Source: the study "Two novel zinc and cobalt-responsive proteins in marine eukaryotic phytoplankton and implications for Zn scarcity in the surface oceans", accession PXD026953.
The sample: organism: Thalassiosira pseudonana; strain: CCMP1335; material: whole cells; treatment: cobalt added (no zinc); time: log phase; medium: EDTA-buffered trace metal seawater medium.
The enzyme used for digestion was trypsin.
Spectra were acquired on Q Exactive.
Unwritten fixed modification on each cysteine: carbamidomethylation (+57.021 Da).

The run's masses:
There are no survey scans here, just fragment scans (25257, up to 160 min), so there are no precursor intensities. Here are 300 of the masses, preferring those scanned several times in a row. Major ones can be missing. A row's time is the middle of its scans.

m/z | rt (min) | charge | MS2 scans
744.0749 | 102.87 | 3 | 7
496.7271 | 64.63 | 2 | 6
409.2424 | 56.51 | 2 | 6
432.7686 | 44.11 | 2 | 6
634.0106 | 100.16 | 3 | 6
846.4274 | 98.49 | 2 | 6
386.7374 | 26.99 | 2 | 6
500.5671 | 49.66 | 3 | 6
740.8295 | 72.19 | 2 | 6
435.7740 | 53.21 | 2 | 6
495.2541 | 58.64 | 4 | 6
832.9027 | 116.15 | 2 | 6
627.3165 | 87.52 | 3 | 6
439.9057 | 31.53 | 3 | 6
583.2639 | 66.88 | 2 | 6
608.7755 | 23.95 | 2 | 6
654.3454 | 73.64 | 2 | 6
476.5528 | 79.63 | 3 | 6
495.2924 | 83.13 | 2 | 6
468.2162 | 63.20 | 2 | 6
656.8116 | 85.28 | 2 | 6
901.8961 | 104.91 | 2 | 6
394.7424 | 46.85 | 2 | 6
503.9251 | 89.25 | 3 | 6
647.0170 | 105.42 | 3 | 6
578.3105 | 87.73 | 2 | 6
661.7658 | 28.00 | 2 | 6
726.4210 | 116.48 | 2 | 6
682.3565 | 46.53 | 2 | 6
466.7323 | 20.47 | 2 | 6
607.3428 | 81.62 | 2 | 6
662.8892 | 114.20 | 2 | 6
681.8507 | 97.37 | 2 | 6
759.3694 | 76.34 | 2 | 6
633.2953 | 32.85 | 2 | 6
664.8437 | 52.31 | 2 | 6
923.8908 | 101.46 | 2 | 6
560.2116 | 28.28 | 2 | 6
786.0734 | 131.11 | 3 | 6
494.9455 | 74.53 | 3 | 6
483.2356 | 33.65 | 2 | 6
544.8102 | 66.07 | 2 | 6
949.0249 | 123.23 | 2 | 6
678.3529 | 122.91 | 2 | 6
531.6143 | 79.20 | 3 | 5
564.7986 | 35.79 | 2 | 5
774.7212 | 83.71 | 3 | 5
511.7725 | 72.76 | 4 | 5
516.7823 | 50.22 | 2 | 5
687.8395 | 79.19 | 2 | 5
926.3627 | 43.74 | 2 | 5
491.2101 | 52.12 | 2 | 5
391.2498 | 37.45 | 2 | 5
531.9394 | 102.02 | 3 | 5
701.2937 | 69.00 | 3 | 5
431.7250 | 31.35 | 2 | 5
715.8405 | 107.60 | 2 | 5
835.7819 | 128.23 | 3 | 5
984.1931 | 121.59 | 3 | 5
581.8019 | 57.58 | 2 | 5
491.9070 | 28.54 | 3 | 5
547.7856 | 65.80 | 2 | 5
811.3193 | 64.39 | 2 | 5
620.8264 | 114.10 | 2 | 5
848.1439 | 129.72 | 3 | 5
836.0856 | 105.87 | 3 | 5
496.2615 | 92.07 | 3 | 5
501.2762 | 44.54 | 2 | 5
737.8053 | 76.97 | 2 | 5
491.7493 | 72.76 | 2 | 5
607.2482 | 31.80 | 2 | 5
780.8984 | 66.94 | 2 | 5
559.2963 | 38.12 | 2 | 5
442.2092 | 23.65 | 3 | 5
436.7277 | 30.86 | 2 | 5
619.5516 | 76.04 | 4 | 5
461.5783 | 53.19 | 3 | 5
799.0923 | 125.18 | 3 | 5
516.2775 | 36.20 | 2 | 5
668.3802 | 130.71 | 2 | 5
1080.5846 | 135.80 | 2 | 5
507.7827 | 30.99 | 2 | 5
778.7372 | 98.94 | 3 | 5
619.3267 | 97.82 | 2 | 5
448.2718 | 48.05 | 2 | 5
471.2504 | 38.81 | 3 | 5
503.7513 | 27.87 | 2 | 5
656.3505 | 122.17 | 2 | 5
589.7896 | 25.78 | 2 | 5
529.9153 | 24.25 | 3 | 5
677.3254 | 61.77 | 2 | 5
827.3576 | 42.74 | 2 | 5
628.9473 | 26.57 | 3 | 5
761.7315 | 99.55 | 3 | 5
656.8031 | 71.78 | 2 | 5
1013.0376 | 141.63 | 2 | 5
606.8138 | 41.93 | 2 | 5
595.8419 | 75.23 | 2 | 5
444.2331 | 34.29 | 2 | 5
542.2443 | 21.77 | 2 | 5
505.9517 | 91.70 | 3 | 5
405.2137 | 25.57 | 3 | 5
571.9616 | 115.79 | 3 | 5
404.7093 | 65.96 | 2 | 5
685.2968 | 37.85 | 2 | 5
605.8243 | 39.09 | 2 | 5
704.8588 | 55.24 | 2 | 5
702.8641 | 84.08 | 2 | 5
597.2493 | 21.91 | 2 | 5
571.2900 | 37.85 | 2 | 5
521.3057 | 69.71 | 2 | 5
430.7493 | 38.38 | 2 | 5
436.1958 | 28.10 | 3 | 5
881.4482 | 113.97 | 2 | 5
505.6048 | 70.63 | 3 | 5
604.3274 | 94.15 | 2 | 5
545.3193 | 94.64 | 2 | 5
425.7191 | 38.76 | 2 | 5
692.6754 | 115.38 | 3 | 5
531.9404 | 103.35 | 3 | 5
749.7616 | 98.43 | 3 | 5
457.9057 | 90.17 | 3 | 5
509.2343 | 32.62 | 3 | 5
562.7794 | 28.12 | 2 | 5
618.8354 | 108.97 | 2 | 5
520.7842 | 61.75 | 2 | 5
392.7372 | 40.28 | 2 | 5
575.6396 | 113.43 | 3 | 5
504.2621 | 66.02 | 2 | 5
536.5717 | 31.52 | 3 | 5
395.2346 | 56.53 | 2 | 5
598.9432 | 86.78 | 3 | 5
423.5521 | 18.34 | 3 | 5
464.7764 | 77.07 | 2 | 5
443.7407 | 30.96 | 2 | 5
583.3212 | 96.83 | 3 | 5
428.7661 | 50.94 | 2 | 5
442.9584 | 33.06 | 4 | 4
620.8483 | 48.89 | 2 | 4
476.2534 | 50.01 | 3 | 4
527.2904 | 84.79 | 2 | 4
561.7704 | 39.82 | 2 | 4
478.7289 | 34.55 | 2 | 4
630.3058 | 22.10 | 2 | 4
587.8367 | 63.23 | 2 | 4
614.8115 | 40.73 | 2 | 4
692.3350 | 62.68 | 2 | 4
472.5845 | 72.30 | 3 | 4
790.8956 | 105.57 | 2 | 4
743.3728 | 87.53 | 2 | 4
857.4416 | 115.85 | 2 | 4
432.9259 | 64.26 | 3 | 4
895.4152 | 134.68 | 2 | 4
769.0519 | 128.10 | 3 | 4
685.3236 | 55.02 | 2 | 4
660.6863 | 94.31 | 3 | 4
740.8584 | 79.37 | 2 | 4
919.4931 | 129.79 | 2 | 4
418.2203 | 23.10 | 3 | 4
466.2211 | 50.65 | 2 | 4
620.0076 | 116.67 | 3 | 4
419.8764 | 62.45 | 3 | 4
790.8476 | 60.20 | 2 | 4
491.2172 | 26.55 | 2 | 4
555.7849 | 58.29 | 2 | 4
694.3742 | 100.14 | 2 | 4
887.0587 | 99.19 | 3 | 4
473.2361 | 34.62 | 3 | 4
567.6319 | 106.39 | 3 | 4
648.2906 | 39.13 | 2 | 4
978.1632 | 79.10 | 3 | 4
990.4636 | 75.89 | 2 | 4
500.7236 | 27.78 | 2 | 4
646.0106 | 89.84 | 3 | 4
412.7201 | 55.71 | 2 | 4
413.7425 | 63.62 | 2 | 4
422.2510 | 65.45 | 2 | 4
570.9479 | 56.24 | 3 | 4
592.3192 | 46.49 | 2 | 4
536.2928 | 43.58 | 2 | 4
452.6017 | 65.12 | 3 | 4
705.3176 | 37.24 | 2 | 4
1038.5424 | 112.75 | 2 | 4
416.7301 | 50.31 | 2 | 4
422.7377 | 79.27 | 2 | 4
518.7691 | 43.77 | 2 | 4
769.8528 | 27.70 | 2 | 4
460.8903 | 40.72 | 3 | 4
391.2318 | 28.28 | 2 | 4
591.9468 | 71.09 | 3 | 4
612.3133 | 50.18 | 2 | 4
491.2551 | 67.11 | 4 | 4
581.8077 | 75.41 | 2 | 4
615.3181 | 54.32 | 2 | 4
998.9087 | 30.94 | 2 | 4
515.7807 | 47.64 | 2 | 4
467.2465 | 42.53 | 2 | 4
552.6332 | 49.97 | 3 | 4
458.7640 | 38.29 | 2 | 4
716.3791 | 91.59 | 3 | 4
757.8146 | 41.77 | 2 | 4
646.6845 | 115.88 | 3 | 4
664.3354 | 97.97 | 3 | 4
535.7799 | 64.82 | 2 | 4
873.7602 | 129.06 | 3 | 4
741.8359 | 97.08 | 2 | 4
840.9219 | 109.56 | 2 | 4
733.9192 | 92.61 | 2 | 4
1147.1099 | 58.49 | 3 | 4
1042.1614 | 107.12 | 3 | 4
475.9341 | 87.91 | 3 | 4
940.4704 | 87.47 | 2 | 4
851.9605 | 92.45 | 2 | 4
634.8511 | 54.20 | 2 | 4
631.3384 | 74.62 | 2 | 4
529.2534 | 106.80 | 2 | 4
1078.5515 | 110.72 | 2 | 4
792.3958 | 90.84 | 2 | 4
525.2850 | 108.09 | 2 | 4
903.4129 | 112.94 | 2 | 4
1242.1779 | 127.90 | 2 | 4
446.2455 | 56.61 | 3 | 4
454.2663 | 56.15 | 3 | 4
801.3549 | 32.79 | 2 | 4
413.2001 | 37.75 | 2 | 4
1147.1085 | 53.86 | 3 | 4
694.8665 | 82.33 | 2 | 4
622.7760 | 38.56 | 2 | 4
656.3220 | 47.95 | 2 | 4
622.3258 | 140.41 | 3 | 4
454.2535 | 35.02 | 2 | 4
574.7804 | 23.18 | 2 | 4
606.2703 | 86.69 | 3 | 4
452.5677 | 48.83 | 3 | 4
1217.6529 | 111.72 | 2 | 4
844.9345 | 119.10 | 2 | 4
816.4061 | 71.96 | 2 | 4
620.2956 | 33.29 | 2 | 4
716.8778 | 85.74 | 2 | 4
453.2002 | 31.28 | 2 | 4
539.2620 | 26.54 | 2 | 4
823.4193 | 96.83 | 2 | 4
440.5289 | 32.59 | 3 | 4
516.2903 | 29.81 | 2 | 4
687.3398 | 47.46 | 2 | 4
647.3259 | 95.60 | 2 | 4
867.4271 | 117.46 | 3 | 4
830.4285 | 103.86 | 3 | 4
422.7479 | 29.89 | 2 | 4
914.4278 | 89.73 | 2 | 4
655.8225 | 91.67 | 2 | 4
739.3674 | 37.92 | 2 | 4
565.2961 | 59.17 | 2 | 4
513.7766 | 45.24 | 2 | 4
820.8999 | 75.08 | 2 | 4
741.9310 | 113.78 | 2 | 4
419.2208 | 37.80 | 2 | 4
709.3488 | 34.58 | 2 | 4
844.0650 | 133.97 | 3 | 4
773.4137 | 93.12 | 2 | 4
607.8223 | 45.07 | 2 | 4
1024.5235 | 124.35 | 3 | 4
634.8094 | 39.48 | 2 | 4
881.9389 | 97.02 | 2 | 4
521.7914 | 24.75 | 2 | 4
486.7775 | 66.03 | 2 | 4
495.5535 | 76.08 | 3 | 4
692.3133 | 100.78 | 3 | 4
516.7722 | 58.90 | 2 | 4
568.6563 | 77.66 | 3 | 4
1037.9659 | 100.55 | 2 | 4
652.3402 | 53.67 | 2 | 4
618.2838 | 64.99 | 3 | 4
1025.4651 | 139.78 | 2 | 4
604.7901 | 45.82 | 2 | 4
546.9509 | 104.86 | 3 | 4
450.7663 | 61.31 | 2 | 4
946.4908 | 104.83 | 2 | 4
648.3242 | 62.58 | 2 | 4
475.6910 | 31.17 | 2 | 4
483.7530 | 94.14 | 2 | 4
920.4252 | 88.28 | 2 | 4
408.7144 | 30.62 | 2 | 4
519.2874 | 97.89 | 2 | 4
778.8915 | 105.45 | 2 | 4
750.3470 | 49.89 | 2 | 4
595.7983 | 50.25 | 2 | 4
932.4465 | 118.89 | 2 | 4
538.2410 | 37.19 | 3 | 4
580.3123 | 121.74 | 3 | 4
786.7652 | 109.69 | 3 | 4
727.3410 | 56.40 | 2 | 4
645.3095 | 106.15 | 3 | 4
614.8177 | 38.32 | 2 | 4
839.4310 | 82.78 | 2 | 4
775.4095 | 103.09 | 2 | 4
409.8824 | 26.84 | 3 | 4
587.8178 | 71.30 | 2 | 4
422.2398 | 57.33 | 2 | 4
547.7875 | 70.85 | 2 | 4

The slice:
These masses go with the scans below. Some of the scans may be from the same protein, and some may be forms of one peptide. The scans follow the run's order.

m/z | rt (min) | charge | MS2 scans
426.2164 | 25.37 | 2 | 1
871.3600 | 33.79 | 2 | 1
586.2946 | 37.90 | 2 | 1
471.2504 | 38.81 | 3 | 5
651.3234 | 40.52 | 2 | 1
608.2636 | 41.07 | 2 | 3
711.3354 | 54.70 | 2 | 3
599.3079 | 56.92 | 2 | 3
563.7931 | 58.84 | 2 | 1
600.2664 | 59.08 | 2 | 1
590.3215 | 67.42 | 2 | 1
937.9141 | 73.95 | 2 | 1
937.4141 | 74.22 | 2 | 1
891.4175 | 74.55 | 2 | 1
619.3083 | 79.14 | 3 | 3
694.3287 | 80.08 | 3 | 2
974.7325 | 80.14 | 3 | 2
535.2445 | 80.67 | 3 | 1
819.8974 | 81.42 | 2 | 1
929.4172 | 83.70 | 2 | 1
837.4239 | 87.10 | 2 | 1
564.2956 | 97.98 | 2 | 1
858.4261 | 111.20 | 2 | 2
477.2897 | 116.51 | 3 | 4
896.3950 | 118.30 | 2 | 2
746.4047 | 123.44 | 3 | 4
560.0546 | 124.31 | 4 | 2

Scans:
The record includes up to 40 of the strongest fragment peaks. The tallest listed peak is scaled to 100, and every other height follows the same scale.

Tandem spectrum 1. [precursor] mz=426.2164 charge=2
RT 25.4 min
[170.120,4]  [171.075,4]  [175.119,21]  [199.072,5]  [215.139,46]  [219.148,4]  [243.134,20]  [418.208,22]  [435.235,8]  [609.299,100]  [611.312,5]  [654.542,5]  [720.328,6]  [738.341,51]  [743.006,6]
Leading candidate: IESSPYR (prob. 0.70)
Source protein: Transmembrane 9 superfamily member (THAPSDRAFT_24735, B8CBW0, Thalassiosira pseudonana), if the peptide is right
Identified fragments: y1 = 175.119, a2 = 215.139, b2 = 243.134, y3-NH3 = 418.208, y3 = 435.235, y5 = 609.299, y6-H2O = 720.328, y6 = 738.341

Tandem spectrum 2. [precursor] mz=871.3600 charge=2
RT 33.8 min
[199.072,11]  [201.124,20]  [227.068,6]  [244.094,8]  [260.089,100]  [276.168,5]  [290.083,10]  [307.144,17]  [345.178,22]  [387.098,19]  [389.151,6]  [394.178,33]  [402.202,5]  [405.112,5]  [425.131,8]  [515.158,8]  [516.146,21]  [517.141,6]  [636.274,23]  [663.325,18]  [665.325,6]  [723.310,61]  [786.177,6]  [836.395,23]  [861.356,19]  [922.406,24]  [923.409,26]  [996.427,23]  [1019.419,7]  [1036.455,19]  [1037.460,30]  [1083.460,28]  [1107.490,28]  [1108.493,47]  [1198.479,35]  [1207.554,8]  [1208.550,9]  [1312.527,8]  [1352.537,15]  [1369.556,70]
Leading candidate: SGDIGNDSCLSNQSCK (prob. 0.99)
Source protein: DUF7640 domain-containing protein (THAPSDRAFT_8219, B8C8R2, Thalassiosira pseudonana)
Identified fragments: internal-LS = 201.124, b3 = 260.089, y2 = 307.144, y3 = 394.178, y5 = 636.274, y6 = 723.310, y7 = 836.395, y8 = 996.427, b10 = 1019.419, y9 = 1083.460, y10 = 1198.479, y11 = 1312.527, y12-NH3 = 1352.537, y12 = 1369.556

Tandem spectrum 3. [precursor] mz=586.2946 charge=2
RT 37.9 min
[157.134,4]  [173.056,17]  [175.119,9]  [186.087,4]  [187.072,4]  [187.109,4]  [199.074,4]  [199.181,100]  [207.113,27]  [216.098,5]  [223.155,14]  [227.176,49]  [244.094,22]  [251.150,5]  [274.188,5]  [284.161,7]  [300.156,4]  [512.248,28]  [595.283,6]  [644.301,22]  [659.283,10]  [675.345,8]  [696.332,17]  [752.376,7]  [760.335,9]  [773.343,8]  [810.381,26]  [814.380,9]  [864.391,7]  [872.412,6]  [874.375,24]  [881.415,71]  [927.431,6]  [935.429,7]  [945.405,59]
Leading candidate: LLANTM(ox)SSYR (prob. 0.99)
Source protein: proteasome endopeptidase complex (PSB5, B8C2X1, Thalassiosira pseudonana)
Identified fragments: y1 = 175.119, internal-AN = 186.087, a2 = 199.181, internal-NT = 216.098, b2 = 227.176, y4 = 512.248, y5-CH4SO = 595.283, y5 = 659.283, y6-CH4SO = 696.332, y6 = 760.335, y7-CH4SO = 810.381, y7 = 874.375, y8-CH4SO = 881.415, y8 = 945.405

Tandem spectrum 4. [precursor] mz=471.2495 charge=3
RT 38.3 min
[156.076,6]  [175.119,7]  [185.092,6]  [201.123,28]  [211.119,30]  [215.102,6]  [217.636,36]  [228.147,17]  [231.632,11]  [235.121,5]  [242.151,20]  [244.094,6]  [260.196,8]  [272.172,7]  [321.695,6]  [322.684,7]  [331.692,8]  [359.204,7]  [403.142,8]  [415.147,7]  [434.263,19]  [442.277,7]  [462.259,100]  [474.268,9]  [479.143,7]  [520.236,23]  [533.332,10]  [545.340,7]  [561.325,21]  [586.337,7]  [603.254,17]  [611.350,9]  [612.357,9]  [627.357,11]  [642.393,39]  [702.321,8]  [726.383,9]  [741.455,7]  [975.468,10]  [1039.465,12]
Leading candidate: ARPHVTM(ox)DDIIK (prob. 0.99)
Source protein: Sugar phosphate transporter domain-containing protein (THAPSDRAFT_bd1154, B8LE40, Thalassiosira pseudonana)
Identified fragments: internal-VT = 201.123, b2-NH3 = 211.119, b2 = 228.147, b4^2+ = 231.632, internal-PH = 235.121, y2 = 260.196, b6-H2O^2+ = 322.684, b6^2+ = 331.692, a4 = 434.263, b4 = 462.259, internal-TM(ox)DD = 479.143, b9^2+ = 520.236, a5 = 533.332, b5 = 561.325, b9-CH4SO = 975.468, b9 = 1039.465

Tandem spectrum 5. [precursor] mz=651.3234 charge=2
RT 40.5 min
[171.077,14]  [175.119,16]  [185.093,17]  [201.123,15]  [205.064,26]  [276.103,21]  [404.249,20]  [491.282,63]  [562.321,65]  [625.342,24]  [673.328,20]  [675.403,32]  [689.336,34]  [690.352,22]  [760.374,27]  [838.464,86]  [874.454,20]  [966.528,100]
Leading candidate: STM(ox)GAYIASGTVK (prob. 0.99)
Source protein: proteasome endopeptidase complex (PSB5, B8C2X1, Thalassiosira pseudonana)
Identified fragments: b2-H2O = 171.077, internal-TV = 201.123, internal-M(ox)G = 205.064, internal-M(ox)GA = 276.103, y4 = 404.249, y5 = 491.282, y6 = 562.321, y7 = 675.403, y8 = 838.464, y10 = 966.528

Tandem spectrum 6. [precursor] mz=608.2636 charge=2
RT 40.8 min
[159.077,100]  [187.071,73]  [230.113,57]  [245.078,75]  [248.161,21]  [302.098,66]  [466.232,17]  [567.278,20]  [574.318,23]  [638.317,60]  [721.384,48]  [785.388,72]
Leading candidate: DADEFATM(ox)ATK (prob. 0.99)
Source protein: Fucoxanthin chlorophyll a/c protein, LI818 clade (lhcx5, B8BSG2, Thalassiosira pseudonana)
Identified fragments: a2 = 159.077, b2 = 187.071, internal-DE = 245.078, y2 = 248.161, b3 = 302.098, y4 = 466.232, y5 = 567.278, y6-CH4SO = 574.318, y6 = 638.317, y7-CH4SO = 721.384, y7 = 785.388

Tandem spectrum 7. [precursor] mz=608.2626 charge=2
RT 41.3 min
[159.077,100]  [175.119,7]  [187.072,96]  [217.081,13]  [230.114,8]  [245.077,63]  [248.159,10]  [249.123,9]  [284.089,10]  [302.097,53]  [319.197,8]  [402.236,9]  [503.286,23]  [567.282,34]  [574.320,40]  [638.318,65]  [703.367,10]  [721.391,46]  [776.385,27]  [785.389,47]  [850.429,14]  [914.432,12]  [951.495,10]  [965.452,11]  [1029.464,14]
Same precursor as scan 6. Recurring here: scan 6's b2, b3, y2, y5, y6 and y7.
Leading candidate: DADEFATM(ox)ATK (prob. 0.99)
Source protein: Fucoxanthin chlorophyll a/c protein, LI818 clade (lhcx5, B8BSG2, Thalassiosira pseudonana)
Identified fragments: a2 = 159.077, b2 = 187.072, internal-DE-CO = 217.081, internal-DE = 245.077, y2 = 248.159, b3-H2O = 284.089, b3 = 302.097, y3 = 319.197, y4-CH4SO = 402.236, y5-CH4SO = 503.286, y5 = 567.282, y6-CH4SO = 574.320, y6 = 638.318, y7-CH4SO = 721.391, y7 = 785.389, y8-CH4SO = 850.429, y8 = 914.432, y9 = 1029.464

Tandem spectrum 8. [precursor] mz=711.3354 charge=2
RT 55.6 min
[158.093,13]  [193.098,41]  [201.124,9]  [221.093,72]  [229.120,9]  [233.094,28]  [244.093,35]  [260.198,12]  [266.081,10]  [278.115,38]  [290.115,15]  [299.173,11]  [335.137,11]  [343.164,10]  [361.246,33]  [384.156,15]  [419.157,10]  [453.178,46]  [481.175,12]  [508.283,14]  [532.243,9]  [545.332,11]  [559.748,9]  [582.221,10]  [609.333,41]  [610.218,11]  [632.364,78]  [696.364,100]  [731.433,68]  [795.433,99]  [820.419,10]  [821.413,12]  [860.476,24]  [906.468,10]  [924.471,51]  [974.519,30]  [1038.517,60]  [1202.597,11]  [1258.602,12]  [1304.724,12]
Leading candidate: YGYNEVSTM(ox)TLK (prob. 0.99)
Source protein: Sugar phosphate transporter domain-containing protein (THAPSDRAFT_bd1154, B8LE40, Thalassiosira pseudonana)
Identified fragments: a2 = 193.098, internal-EV-CO = 201.124, b2 = 221.093, internal-EV = 229.120, internal-NE = 244.093, y2 = 260.198, internal-YN = 278.115, internal-GYN = 335.137, internal-NEV = 343.164, y3 = 361.246, b3 = 384.156, b4-NH3 = 481.175, y4 = 508.283, y5-CH4SO = 545.332, y5 = 609.333, b5-NH3 = 610.218, y6-CH4SO = 632.364, y6 = 696.364, y7-CH4SO = 731.433, y7 = 795.433, y8-CH4SO = 860.476, y8-H2O = 906.468, y8 = 924.471, y9-CH4SO = 974.519, y9 = 1038.517, y11 = 1258.602

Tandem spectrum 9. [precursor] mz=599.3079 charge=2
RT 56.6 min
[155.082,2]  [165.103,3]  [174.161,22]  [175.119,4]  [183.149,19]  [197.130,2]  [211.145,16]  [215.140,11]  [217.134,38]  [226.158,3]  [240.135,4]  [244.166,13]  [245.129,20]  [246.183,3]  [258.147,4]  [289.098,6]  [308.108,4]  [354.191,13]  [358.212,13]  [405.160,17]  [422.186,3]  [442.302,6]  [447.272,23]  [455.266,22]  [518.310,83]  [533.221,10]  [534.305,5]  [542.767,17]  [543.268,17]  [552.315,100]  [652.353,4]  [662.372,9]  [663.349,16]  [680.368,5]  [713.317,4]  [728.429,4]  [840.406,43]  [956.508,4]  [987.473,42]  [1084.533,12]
Leading candidate: LPFCQPPGGPK (prob. 0.99)
Source protein: Transmembrane 9 superfamily member (THAPSDRAFT_24735, B8CBW0, Thalassiosira pseudonana)
Identified fragments: internal-PG = 155.082, a2 = 183.149, b2 = 211.145, internal-PF-CO = 217.134, y2 = 244.166, internal-PF = 245.129, internal-CQ = 289.098, internal-FC = 308.108, b3 = 358.212, internal-PFC = 405.160, y5 = 455.266, internal-PFCQ = 533.221, y10^2+ = 542.767, y10^2+ isotope = 543.268, y6 = 552.315, y7-NH3 = 663.349, y7 = 680.368, b7 = 840.406, y9 = 987.473, y10 = 1084.533

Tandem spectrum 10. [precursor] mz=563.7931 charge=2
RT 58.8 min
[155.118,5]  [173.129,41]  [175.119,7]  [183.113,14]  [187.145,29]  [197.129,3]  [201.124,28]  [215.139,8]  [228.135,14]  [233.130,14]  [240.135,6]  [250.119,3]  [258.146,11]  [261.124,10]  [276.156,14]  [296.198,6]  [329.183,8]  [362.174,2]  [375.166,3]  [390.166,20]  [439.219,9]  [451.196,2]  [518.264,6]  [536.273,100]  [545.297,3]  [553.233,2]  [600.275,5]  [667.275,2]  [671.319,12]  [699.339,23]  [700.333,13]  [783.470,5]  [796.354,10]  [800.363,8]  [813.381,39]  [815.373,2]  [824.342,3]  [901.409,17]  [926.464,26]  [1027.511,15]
Leading candidate: VTINYPYEK (prob. 0.99)
Source protein: NADH dehydrogenase (THAPSDRAFT_735, B8CBQ2, Thalassiosira pseudonana)
Identified fragments: a2 = 173.129, b2-H2O = 183.113, internal-TI-CO = 187.145, internal-TI-H2O = 197.129, b2 = 201.124, internal-TI = 215.139, internal-IN = 228.135, internal-YP-CO = 233.130, y2-H2O = 258.146, internal-YP = 261.124, y2 = 276.156, b3-H2O = 296.198, internal-TIN = 329.183, internal-NYP = 375.166, internal-PYE = 390.166, y3 = 439.219, y4-H2O = 518.264, y4 = 536.273, internal-YPYE = 553.233, y5 = 699.339, y6-NH3 = 796.354, y6 = 813.381, y7 = 926.464, y8 = 1027.511

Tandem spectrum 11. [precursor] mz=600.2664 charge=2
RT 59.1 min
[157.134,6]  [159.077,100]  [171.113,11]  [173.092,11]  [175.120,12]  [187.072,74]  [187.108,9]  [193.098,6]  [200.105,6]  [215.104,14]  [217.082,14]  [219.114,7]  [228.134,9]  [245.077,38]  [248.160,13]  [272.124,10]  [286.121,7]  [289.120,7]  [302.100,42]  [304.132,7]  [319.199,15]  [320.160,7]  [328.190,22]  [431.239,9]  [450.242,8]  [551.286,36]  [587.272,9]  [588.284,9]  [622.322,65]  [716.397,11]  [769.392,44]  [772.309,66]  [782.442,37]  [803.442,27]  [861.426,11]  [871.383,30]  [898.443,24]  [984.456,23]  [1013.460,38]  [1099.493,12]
Against scan 7, this peptide measures about 15.99 Da lighter. Recurring here: scan 7's b2, b3, y2 and y3. Moved by the same mass: that scan's y5 to 551.286, y6 to 622.322, y7 to 769.392, y8 to 898.443, y9 to 1013.460.
Leading candidate: DADEFATMATK (prob. 0.99)
Source protein: Fucoxanthin chlorophyll a/c protein, LI818 clade (lhcx5, B8BSG2, Thalassiosira pseudonana)
Identified fragments: a2 = 159.077, internal-AT = 173.092, b2 = 187.072, internal-DE-CO = 217.082, internal-FA = 219.114, internal-DE = 245.077, y2 = 248.160, internal-ATM-H2O = 286.121, b3 = 302.100, internal-ATM = 304.132, y3 = 319.199, internal-FAT = 320.160, y4 = 450.242, y5 = 551.286, y6 = 622.322, y7 = 769.392, y8 = 898.443, y9 = 1013.460

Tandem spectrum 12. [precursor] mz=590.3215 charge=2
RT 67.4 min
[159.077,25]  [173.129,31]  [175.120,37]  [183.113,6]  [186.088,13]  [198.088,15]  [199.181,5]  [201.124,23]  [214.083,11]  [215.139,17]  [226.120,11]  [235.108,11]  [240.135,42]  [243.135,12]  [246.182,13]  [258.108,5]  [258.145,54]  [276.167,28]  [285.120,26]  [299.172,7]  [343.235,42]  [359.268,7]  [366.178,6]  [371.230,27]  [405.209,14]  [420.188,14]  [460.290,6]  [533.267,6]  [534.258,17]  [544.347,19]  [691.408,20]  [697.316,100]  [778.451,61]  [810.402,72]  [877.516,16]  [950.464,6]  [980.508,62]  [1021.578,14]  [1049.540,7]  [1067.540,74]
Leading candidate: ASGSVSFGQIVK (prob. 0.99)
Source protein: Sugar phosphate transporter domain-containing protein (THAPSDRAFT_bd1154, B8LE40, Thalassiosira pseudonana)
Identified fragments: b2 = 159.077, b3-H2O = 198.088, y2 = 246.182, b4-H2O = 285.120, internal-GQI = 299.172, y3 = 359.268, internal-SFGQ = 420.188, y5 = 544.347, y6 = 691.408, y7 = 778.451, y8 = 877.516, y10 = 1021.578

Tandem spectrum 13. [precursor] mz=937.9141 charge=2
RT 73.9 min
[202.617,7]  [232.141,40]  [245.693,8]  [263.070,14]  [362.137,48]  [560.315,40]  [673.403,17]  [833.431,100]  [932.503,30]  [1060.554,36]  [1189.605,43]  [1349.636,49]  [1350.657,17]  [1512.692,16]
Leading candidate: VDM(ox)YCEQVCITNLGR isolated at M+1 (prob. 0.99)
Source protein: Transmembrane 9 superfamily member (THAPSDRAFT_24735, B8CBW0, Thalassiosira pseudonana)
Identified fragments: y2 = 232.141, internal-DM(ox) = 263.070, b3 = 362.137, y5 = 560.315, y6 = 673.403, y7 = 833.431, y8 = 932.503, y9 = 1060.554, y10 = 1189.605, y11 = 1349.636, y12 = 1512.692

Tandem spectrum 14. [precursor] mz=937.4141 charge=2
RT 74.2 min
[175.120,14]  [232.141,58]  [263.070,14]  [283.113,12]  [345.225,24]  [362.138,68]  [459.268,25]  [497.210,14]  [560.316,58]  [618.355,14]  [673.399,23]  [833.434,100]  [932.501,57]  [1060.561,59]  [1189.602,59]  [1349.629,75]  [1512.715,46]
Leading candidate: VDM(ox)YCEQVCITNLGR (prob. 0.99)
Source protein: Transmembrane 9 superfamily member (THAPSDRAFT_24735, B8CBW0, Thalassiosira pseudonana)
Identified fragments: y1 = 175.120, y2 = 232.141, internal-DM(ox) = 263.070, y3 = 345.225, b3 = 362.138, y4 = 459.268, y5 = 560.316, y6 = 673.399, y7 = 833.434, y8 = 932.501, y9 = 1060.561, y10 = 1189.602, y11 = 1349.629, y12 = 1512.715

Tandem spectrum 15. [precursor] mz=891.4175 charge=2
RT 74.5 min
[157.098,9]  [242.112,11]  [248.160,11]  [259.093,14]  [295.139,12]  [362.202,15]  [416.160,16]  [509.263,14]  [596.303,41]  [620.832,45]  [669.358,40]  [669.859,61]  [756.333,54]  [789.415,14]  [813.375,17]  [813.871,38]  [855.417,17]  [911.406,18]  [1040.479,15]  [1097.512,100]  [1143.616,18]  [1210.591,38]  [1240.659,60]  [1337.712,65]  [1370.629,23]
Leading candidate: VGPSACIGNAVCSFNTK (prob. 0.99)
Source protein: DUF7640 domain-containing protein (THAPSDRAFT_8219, B8C8R2, Thalassiosira pseudonana)
Identified fragments: b2 = 157.098, internal-GPS = 242.112, y2 = 248.160, y3 = 362.202, internal-PSAC = 416.160, y4 = 509.263, y5 = 596.303, y6 = 756.333, y15^2+ = 813.375, y7 = 855.417, y9 = 1040.479, y10 = 1097.512, y11 = 1210.591, y12 = 1370.629

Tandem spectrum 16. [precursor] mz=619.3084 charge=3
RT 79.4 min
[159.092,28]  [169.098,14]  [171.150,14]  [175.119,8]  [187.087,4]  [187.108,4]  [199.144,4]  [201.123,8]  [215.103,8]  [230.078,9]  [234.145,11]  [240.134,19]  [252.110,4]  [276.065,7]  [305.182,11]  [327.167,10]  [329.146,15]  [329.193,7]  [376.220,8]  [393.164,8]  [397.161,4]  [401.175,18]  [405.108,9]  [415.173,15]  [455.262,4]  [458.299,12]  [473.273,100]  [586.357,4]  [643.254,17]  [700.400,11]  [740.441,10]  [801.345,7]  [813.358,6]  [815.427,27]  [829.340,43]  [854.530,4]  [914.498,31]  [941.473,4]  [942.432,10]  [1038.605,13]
Leading candidate: NYHNNWIVDNIPAASK (prob. 0.99)
Source protein: Transmembrane 9 superfamily member (THAPSDRAFT_24735, B8CBW0, Thalassiosira pseudonana)
Identified fragments: imm. W = 159.092, internal-PA = 169.098, internal-VD-CO = 187.108, internal-VD = 215.103, internal-DN = 230.078, y2 = 234.145, internal-PAA = 240.134, internal-HN = 252.110, y3 = 305.182, internal-PAAS = 327.167, internal-VDN = 329.146, y4 = 376.220, b3-H2O = 397.161, b3 = 415.173, y5-H2O = 455.262, y5 = 473.273, y6 = 586.357, b5 = 643.254, y7 = 700.400, a6 = 801.345, y8 = 815.427, b6 = 829.340, y9 = 914.498, b7 = 942.432

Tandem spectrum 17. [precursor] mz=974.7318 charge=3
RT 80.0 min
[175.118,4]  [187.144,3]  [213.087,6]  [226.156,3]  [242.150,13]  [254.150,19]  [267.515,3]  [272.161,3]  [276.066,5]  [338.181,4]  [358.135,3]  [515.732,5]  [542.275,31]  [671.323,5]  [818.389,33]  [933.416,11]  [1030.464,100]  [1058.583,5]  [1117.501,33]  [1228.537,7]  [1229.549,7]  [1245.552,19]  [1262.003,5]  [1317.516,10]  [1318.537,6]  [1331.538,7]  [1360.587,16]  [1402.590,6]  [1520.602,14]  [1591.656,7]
Leading candidate: GTIQNDSCHGNFACDQSPDFEGFYR (prob. 0.99)
Source protein: DUF7640 domain-containing protein (THAPSDRAFT_8219, B8C8R2, Thalassiosira pseudonana)
Identified fragments: y1 = 175.118, internal-PD = 213.087, internal-IQ = 242.150, b3-H2O = 254.150, b3 = 272.161, internal-CD = 276.066, y2 = 338.181, internal-QND = 358.135, y8^2+ = 515.732, y4 = 542.275, y5 = 671.323, y6 = 818.389, y7 = 933.416, y8 = 1030.464, y9 = 1117.501, y10-NH3 = 1228.537, y10-NH3 isotope = 1229.549, y10 = 1245.552, y21^2+ = 1262.003, y22-NH3^2+ = 1317.516, b12 = 1331.538, y11 = 1360.587, b13 = 1402.590, y12 = 1520.602, y13 = 1591.656

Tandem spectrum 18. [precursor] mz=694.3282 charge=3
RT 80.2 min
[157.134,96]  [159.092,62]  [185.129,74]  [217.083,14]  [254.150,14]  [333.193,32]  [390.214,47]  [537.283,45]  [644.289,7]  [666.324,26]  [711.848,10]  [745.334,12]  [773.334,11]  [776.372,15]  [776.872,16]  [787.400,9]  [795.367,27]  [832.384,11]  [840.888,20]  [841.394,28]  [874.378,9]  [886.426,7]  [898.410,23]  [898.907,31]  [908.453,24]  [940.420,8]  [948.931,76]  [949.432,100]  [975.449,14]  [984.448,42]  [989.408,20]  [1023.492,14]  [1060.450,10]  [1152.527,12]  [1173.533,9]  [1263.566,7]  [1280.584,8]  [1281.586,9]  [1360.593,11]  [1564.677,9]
Leading candidate: LATDEEK(me)QEDLEEFGWK (prob. 0.80); alternatively LATDEE(me)KQEDLEEFGWK (prob. 0.05)
The doubt is over which residue is modified.
Source protein: Transmembrane 9 superfamily member (THAPSDRAFT_24735, B8CBW0, Thalassiosira pseudonana)
Identified fragments for the leading candidate: a2 = 157.134, imm. W = 159.092, b2 = 185.129, internal-TD = 217.083, y2 = 333.193, y3 = 390.214, y4 = 537.283, y5 = 666.324, y11^2+ = 711.848, y12^2+ = 776.372, y12^2+ isotope = 776.872, y6 = 795.367, y13-NH3^2+ = 832.384, y13^2+ = 840.888, y13^2+ isotope = 841.394, y14^2+ = 898.410, y14^2+ isotope = 898.907, y7 = 908.453, y15-NH3^2+ = 940.420, y15^2+ = 948.931, y15^2+ isotope = 949.432, y16-H2O^2+ = 975.449, y16^2+ = 984.448, y9 = 1152.527, b10 = 1173.533, y10-NH3 = 1263.566, y10 = 1280.584, y10 isotope = 1281.586

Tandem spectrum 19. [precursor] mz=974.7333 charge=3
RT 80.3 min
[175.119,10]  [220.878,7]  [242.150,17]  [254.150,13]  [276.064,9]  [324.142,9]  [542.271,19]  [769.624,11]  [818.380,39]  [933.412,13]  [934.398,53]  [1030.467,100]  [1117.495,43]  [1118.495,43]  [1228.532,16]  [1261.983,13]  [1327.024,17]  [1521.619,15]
Same precursor as scan 17 and at about the same time. The peaks in common include scan 17's y1, y4, y6, y7, y8, y9 and y21^2+.
Leading candidate: GTIQNDSCHGNFACDQSPDFEGFYR (prob. 0.90)
Source protein: DUF7640 domain-containing protein (THAPSDRAFT_8219, B8C8R2, Thalassiosira pseudonana)
Identified fragments: y1 = 175.119, internal-IQ = 242.150, b3-H2O = 254.150, internal-CD = 276.064, y4 = 542.271, y6 = 818.380, y7 = 933.412, y8 = 1030.467, y9 = 1117.495, y9 isotope = 1118.495, y10-NH3 = 1228.532, y21^2+ = 1261.983

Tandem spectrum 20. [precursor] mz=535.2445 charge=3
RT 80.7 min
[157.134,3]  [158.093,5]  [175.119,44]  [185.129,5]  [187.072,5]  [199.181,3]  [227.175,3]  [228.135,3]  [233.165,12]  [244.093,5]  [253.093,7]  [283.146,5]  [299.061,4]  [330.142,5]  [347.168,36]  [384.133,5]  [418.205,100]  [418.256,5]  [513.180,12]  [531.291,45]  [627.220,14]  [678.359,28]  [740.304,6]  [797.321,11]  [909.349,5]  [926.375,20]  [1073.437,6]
Leading candidate: MDHENLGEFLAGDR (prob. 0.99)
Source protein: Transmembrane 9 superfamily member (THAPSDRAFT_24735, B8CBW0, Thalassiosira pseudonana)
Identified fragments: internal-LA-CO = 157.134, y1-NH3 = 158.093, y1 = 175.119, internal-LA = 185.129, internal-GE = 187.072, internal-NL = 228.135, internal-EN = 244.093, internal-DH = 253.093, y3-NH3 = 330.142, y3 = 347.168, b3 = 384.133, y4 = 418.205, b4 = 513.180, y5 = 531.291, b5 = 627.220, y6 = 678.359, b6 = 740.304, b7 = 797.321, b8-NH3 = 909.349, b8 = 926.375, b9 = 1073.437

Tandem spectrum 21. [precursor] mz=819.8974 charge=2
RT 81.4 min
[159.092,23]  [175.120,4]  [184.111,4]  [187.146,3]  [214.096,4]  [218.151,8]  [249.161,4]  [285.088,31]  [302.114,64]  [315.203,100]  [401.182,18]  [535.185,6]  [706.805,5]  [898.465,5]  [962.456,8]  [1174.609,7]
Leading candidate: WDVYLSM(ox)DNAIPAK (prob. 0.90)
Source protein: Transmembrane 9 superfamily member (THAPSDRAFT_24735, B8CBW0, Thalassiosira pseudonana)
Identified fragments: imm. W = 159.092, y2 = 218.151, b2 = 302.114, y3 = 315.203, b3 = 401.182, y9-CH4SO = 898.465, y9 = 962.456, y11-CH4SO = 1174.609

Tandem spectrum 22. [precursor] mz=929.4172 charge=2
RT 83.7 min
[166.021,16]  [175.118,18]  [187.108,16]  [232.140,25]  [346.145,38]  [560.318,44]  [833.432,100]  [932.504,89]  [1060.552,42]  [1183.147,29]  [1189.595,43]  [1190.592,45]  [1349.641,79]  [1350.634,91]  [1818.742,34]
Relative to scan 14, the neutral mass is about 15.99 Da lighter. Recurring here: that scan's y1, y2, y5, y7, y8, y9, y10 and y11. Moved by the same mass: scan 14's b3 to 346.145.
Leading candidate: VDMYCEQVCITNLGR (prob. 0.99)
Source protein: Transmembrane 9 superfamily member (THAPSDRAFT_24735, B8CBW0, Thalassiosira pseudonana)
Identified fragments: y1 = 175.118, a2 = 187.108, y2 = 232.140, b3 = 346.145, y5 = 560.318, y7 = 833.432, y8 = 932.504, y9 = 1060.552, y10 = 1189.595, y10 isotope = 1190.592, y11 = 1349.641, y11 isotope = 1350.634

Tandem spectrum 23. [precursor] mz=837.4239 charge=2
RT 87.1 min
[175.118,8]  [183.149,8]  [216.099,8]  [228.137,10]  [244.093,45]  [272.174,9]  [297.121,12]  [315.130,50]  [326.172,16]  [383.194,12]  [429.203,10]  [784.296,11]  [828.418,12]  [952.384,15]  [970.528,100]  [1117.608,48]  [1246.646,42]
Leading candidate: QDAIEFPVNTSSIPR (prob. 0.99)
Source protein: Transmembrane 9 superfamily member (THAPSDRAFT_24735, B8CBW0, Thalassiosira pseudonana)
Identified fragments: y1 = 175.118, a2 = 216.099, b2 = 244.093, y2 = 272.174, b3-H2O = 297.121, b3 = 315.130, precursor-H2O^2+ = 828.418, y9 = 970.528, y10 = 1117.608, y11 = 1246.646

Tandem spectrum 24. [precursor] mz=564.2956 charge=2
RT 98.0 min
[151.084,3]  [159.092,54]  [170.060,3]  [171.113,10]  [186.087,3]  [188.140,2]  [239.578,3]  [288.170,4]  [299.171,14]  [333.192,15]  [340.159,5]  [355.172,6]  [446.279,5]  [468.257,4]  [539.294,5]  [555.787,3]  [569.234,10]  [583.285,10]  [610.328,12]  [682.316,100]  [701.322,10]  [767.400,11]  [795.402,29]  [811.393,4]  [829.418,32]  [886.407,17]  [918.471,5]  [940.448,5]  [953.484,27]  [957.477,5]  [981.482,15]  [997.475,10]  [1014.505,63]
Leading candidate: LGQFVDIWK plus a sodium ion in place of a proton (+21.982 Da), site not determined (prob. 0.90)
Source protein: Sugar phosphate transporter domain-containing protein (THAPSDRAFT_bd1154, B8LE40, Thalassiosira pseudonana)
Identified fragments: imm. W = 159.092, b2 = 171.113, internal-GQ = 186.087, b3 = 299.171, y2 = 333.192, y3 = 446.279, precursor-NH3^2+ = 555.787, y4 = 583.285, b6 = 682.316, b7 = 795.402, y6 = 829.418, y7-NH3 = 940.448, a8 = 953.484, y7 = 957.477, b8 = 981.482, y8-NH3 = 997.475, y8 = 1014.505

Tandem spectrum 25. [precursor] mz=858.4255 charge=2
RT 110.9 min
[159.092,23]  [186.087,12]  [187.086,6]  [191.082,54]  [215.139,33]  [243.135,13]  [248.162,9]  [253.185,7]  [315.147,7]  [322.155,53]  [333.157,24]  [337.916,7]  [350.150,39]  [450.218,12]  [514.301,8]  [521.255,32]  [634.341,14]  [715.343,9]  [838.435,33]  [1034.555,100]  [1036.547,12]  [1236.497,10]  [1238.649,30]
Leading candidate: YWQGFPVGFIASDTK (prob. 0.99)
Source protein: Transmembrane 9 superfamily member (THAPSDRAFT_24735, B8CBW0, Thalassiosira pseudonana)
Identified fragments: imm. W = 159.092, internal-QG = 186.087, y2 = 248.162, internal-WQ = 315.147, a2 = 322.155, internal-QGF = 333.157, b2 = 350.150, y4 = 450.218, internal-PVGFI = 514.301, y5 = 521.255, y6 = 634.341, y8 = 838.435, y10 = 1034.555, y12 = 1238.649

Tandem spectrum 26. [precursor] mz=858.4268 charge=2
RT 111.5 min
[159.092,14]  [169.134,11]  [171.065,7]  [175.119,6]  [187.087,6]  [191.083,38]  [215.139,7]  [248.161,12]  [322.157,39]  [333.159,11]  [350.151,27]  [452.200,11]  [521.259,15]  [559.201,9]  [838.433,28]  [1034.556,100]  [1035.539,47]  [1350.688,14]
The same precursor as scan 25. The peaks in common include scan 25's b2, y2, y5, y8 and y10.
Leading candidate: YWQGFPVGFIASDTK (prob. 0.90)
Source protein: Transmembrane 9 superfamily member (THAPSDRAFT_24735, B8CBW0, Thalassiosira pseudonana)
Identified fragments: imm. W = 159.092, y2 = 248.161, a2 = 322.157, internal-QGF = 333.159, b2 = 350.151, y5 = 521.259, y8 = 838.433, y10 = 1034.556

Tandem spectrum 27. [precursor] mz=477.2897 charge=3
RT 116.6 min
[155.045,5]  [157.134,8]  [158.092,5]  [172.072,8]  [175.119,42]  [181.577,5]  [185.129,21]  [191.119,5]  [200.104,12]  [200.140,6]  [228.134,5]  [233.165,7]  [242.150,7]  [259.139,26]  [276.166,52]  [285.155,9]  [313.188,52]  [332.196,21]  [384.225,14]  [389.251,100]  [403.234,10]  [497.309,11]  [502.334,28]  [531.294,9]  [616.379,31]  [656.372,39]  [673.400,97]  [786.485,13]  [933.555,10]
Leading candidate: IAQLAFLGNIITR (prob. 0.99)
Source protein: Uncharacterized protein (THAPSDRAFT_270233, B8CFG4, Thalassiosira pseudonana)
Identified fragments: a2 = 157.134, y1-NH3 = 158.092, internal-GN = 172.072, y1 = 175.119, b2 = 185.129, internal-AQ = 200.104, internal-NI-CO = 200.140, internal-NI = 228.134, internal-QL = 242.150, y2-NH3 = 259.139, y2 = 276.166, internal-LGN = 285.155, b3 = 313.188, internal-LAF = 332.196, internal-AQLA = 384.225, y3 = 389.251, b5 = 497.309, y4 = 502.334, y5 = 616.379, y6-NH3 = 656.372, y6 = 673.400, y7 = 786.485, y8 = 933.555

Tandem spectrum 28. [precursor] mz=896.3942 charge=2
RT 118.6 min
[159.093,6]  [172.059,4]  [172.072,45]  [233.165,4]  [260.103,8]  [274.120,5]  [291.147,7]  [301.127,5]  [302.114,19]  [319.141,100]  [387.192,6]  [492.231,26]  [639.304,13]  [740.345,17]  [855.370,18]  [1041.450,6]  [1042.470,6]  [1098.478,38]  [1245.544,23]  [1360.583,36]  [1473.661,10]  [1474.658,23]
Leading candidate: NGFIDFGWDTFSEEK (prob. 0.99)
Source protein: Uncharacterized protein (THAPSDRAFT_270233, B8CFG4, Thalassiosira pseudonana)
Identified fragments: imm. W = 159.093, b2 = 172.072, a3 = 291.147, b3-H2O = 301.127, b3-NH3 = 302.114, b3 = 319.141, y3-H2O = 387.192, y4 = 492.231, y5 = 639.304, y6 = 740.345, y7 = 855.370, y8 = 1041.450, y9 = 1098.478, y10 = 1245.544, y11 = 1360.583, y12 = 1473.661

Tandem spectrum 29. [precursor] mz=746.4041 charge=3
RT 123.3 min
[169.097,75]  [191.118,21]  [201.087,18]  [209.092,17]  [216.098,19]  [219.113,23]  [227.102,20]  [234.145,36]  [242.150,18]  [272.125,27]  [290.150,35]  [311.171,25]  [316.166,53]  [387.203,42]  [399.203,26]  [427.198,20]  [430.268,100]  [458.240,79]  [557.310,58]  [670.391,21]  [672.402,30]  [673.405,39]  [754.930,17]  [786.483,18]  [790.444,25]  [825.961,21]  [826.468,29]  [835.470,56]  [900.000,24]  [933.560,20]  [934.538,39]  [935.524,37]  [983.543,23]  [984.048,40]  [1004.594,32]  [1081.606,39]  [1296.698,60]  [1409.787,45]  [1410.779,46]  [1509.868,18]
Leading candidate: AAEPAFAAVLSQFVYNKPVSK (prob. 0.99)
Source protein: Sugar phosphate transporter domain-containing protein (THAPSDRAFT_bd1154, B8LE40, Thalassiosira pseudonana)
Identified fragments: y2 = 234.145, internal-AAV = 242.150, b3 = 272.125, internal-AFA = 290.150, internal-PAF = 316.166, internal-PAFA = 387.203, y4 = 430.268, internal-PAFAA = 458.240, internal-PAFAAV = 557.310, y6 = 672.402, y13^2+ = 754.930, y14^2+ = 790.444, y15^2+ = 825.961, y15^2+ isotope = 826.468, y7 = 835.470, y8 = 934.538, y18^2+ = 983.543, y18^2+ isotope = 984.048, y9 = 1081.606, y11 = 1296.698, y12 = 1409.787, y12 isotope = 1410.779

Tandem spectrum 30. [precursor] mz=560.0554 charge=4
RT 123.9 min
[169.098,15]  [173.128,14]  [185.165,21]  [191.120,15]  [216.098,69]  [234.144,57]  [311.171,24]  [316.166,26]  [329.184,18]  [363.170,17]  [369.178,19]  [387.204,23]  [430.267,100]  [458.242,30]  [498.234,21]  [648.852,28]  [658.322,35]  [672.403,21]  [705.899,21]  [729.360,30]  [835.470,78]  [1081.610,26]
The same neutral mass as scan 29, at another charge. Shared peaks include that scan's y2, y4, y6, y7 and y9.
Leading candidate: AAEPAFAAVLSQFVYNKPVSK (prob. 0.90)
Source protein: Sugar phosphate transporter domain-containing protein (THAPSDRAFT_bd1154, B8LE40, Thalassiosira pseudonana)
Identified fragments: internal-PA = 169.098, internal-SQ = 216.098, y2 = 234.144, internal-LSQ-H2O = 311.171, internal-PAF = 316.166, internal-LSQ = 329.184, internal-SQF = 363.170, b4 = 369.178, internal-PAFA = 387.204, y4 = 430.267, internal-PAFAA = 458.242, y11^2+ = 648.852, b7 = 658.322, y6 = 672.403, b8 = 729.360, y7 = 835.470, y9 = 1081.610

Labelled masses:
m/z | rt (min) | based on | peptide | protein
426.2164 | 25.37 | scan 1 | IESSPYR (uncertain) | Transmembrane 9 superfamily member (B8CBW0), if the peptide is right
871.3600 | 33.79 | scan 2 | SGDIGNDSCLSNQSCK | DUF7640 domain-containing protein (B8C8R2)
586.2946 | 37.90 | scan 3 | LLANTM(ox)SSYR | PSB5
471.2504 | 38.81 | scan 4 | ARPHVTM(ox)DDIIK | Sugar phosphate transporter domain-containing protein (B8LE40)
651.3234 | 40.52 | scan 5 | STM(ox)GAYIASGTVK | PSB5
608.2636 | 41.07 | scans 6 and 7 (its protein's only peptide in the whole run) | DADEFATM(ox)ATK | lhcx5 (rests on one peptide)
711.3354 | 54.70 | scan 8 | YGYNEVSTM(ox)TLK | Sugar phosphate transporter domain-containing protein (B8LE40)
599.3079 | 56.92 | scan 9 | LPFCQPPGGPK | Transmembrane 9 superfamily member (B8CBW0)
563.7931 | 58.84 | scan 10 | VTINYPYEK | NADH dehydrogenase (B8CBQ2)
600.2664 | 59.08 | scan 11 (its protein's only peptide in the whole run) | DADEFATMATK | lhcx5 (rests on one peptide)
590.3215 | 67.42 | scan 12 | ASGSVSFGQIVK | Sugar phosphate transporter domain-containing protein (B8LE40)
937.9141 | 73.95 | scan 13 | VDM(ox)YCEQVCITNLGR isolated at M+1 | Transmembrane 9 superfamily member (B8CBW0)
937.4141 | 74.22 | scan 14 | VDM(ox)YCEQVCITNLGR | Transmembrane 9 superfamily member (B8CBW0)
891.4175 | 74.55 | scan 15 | VGPSACIGNAVCSFNTK | DUF7640 domain-containing protein (B8C8R2)
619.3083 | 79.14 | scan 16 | NYHNNWIVDNIPAASK | Transmembrane 9 superfamily member (B8CBW0)
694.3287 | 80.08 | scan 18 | LATDEEK(me)QEDLEEFGWK (site uncertain) | Transmembrane 9 superfamily member (B8CBW0)
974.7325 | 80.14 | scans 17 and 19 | GTIQNDSCHGNFACDQSPDFEGFYR | DUF7640 domain-containing protein (B8C8R2)
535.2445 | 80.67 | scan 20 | MDHENLGEFLAGDR | Transmembrane 9 superfamily member (B8CBW0)
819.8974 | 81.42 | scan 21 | WDVYLSM(ox)DNAIPAK | Transmembrane 9 superfamily member (B8CBW0)
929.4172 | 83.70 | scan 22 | VDMYCEQVCITNLGR | Transmembrane 9 superfamily member (B8CBW0)
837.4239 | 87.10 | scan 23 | QDAIEFPVNTSSIPR | Transmembrane 9 superfamily member (B8CBW0)
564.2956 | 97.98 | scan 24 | LGQFVDIWK + a sodium ion in place of a proton (+21.982 Da) (site open) | Sugar phosphate transporter domain-containing protein (B8LE40)
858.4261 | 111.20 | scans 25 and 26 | YWQGFPVGFIASDTK | Transmembrane 9 superfamily member (B8CBW0)
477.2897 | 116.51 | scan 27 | IAQLAFLGNIITR | Uncharacterized protein (B8CFG4)
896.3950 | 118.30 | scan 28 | NGFIDFGWDTFSEEK | Uncharacterized protein (B8CFG4)
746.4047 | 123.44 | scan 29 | AAEPAFAAVLSQFVYNKPVSK | Sugar phosphate transporter domain-containing protein (B8LE40)
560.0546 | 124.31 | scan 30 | AAEPAFAAVLSQFVYNKPVSK | Sugar phosphate transporter domain-containing protein (B8LE40)

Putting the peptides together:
- Scans 2, 15, 17 and 19: 3 peptides of DUF7640 domain-containing protein (THAPSDRAFT_8219, B8C8R2, Thalassiosira pseudonana). These scans cover residues 576-591 and 950-991 of its 1095 residues.
- Scans 3 and 5: 2 peptides of proteasome endopeptidase complex (PSB5, B8C2X1, Thalassiosira pseudonana). These scans cover residues 86-98 and 148-157 of its 276 residues.
- Scans 4, 8, 12, 24, 29 and 30: 5 peptides of Sugar phosphate transporter domain-containing protein (THAPSDRAFT_bd1154, B8LE40, Thalassiosira pseudonana). These scans cover residues 91-102, 122-154, 242-250 and 267-278 of its 339 residues.
- Scans 9, 13, 14, 16, 18, 20, 21, 22, 23, 25 and 26: 8 peptides of Transmembrane 9 superfamily member (THAPSDRAFT_24735, B8CBW0, Thalassiosira pseudonana). These scans cover residues 54-78, 90-104, 122-137, 148-162, 263-276, 314-330 and 477-491 of its 644 residues. Scan 1 may belong here too.
- Scans 27 and 28: 2 peptides of Uncharacterized protein (THAPSDRAFT_270233, B8CFG4, Thalassiosira pseudonana). These scans cover residues 72-84 and 150-164 of its 202 residues.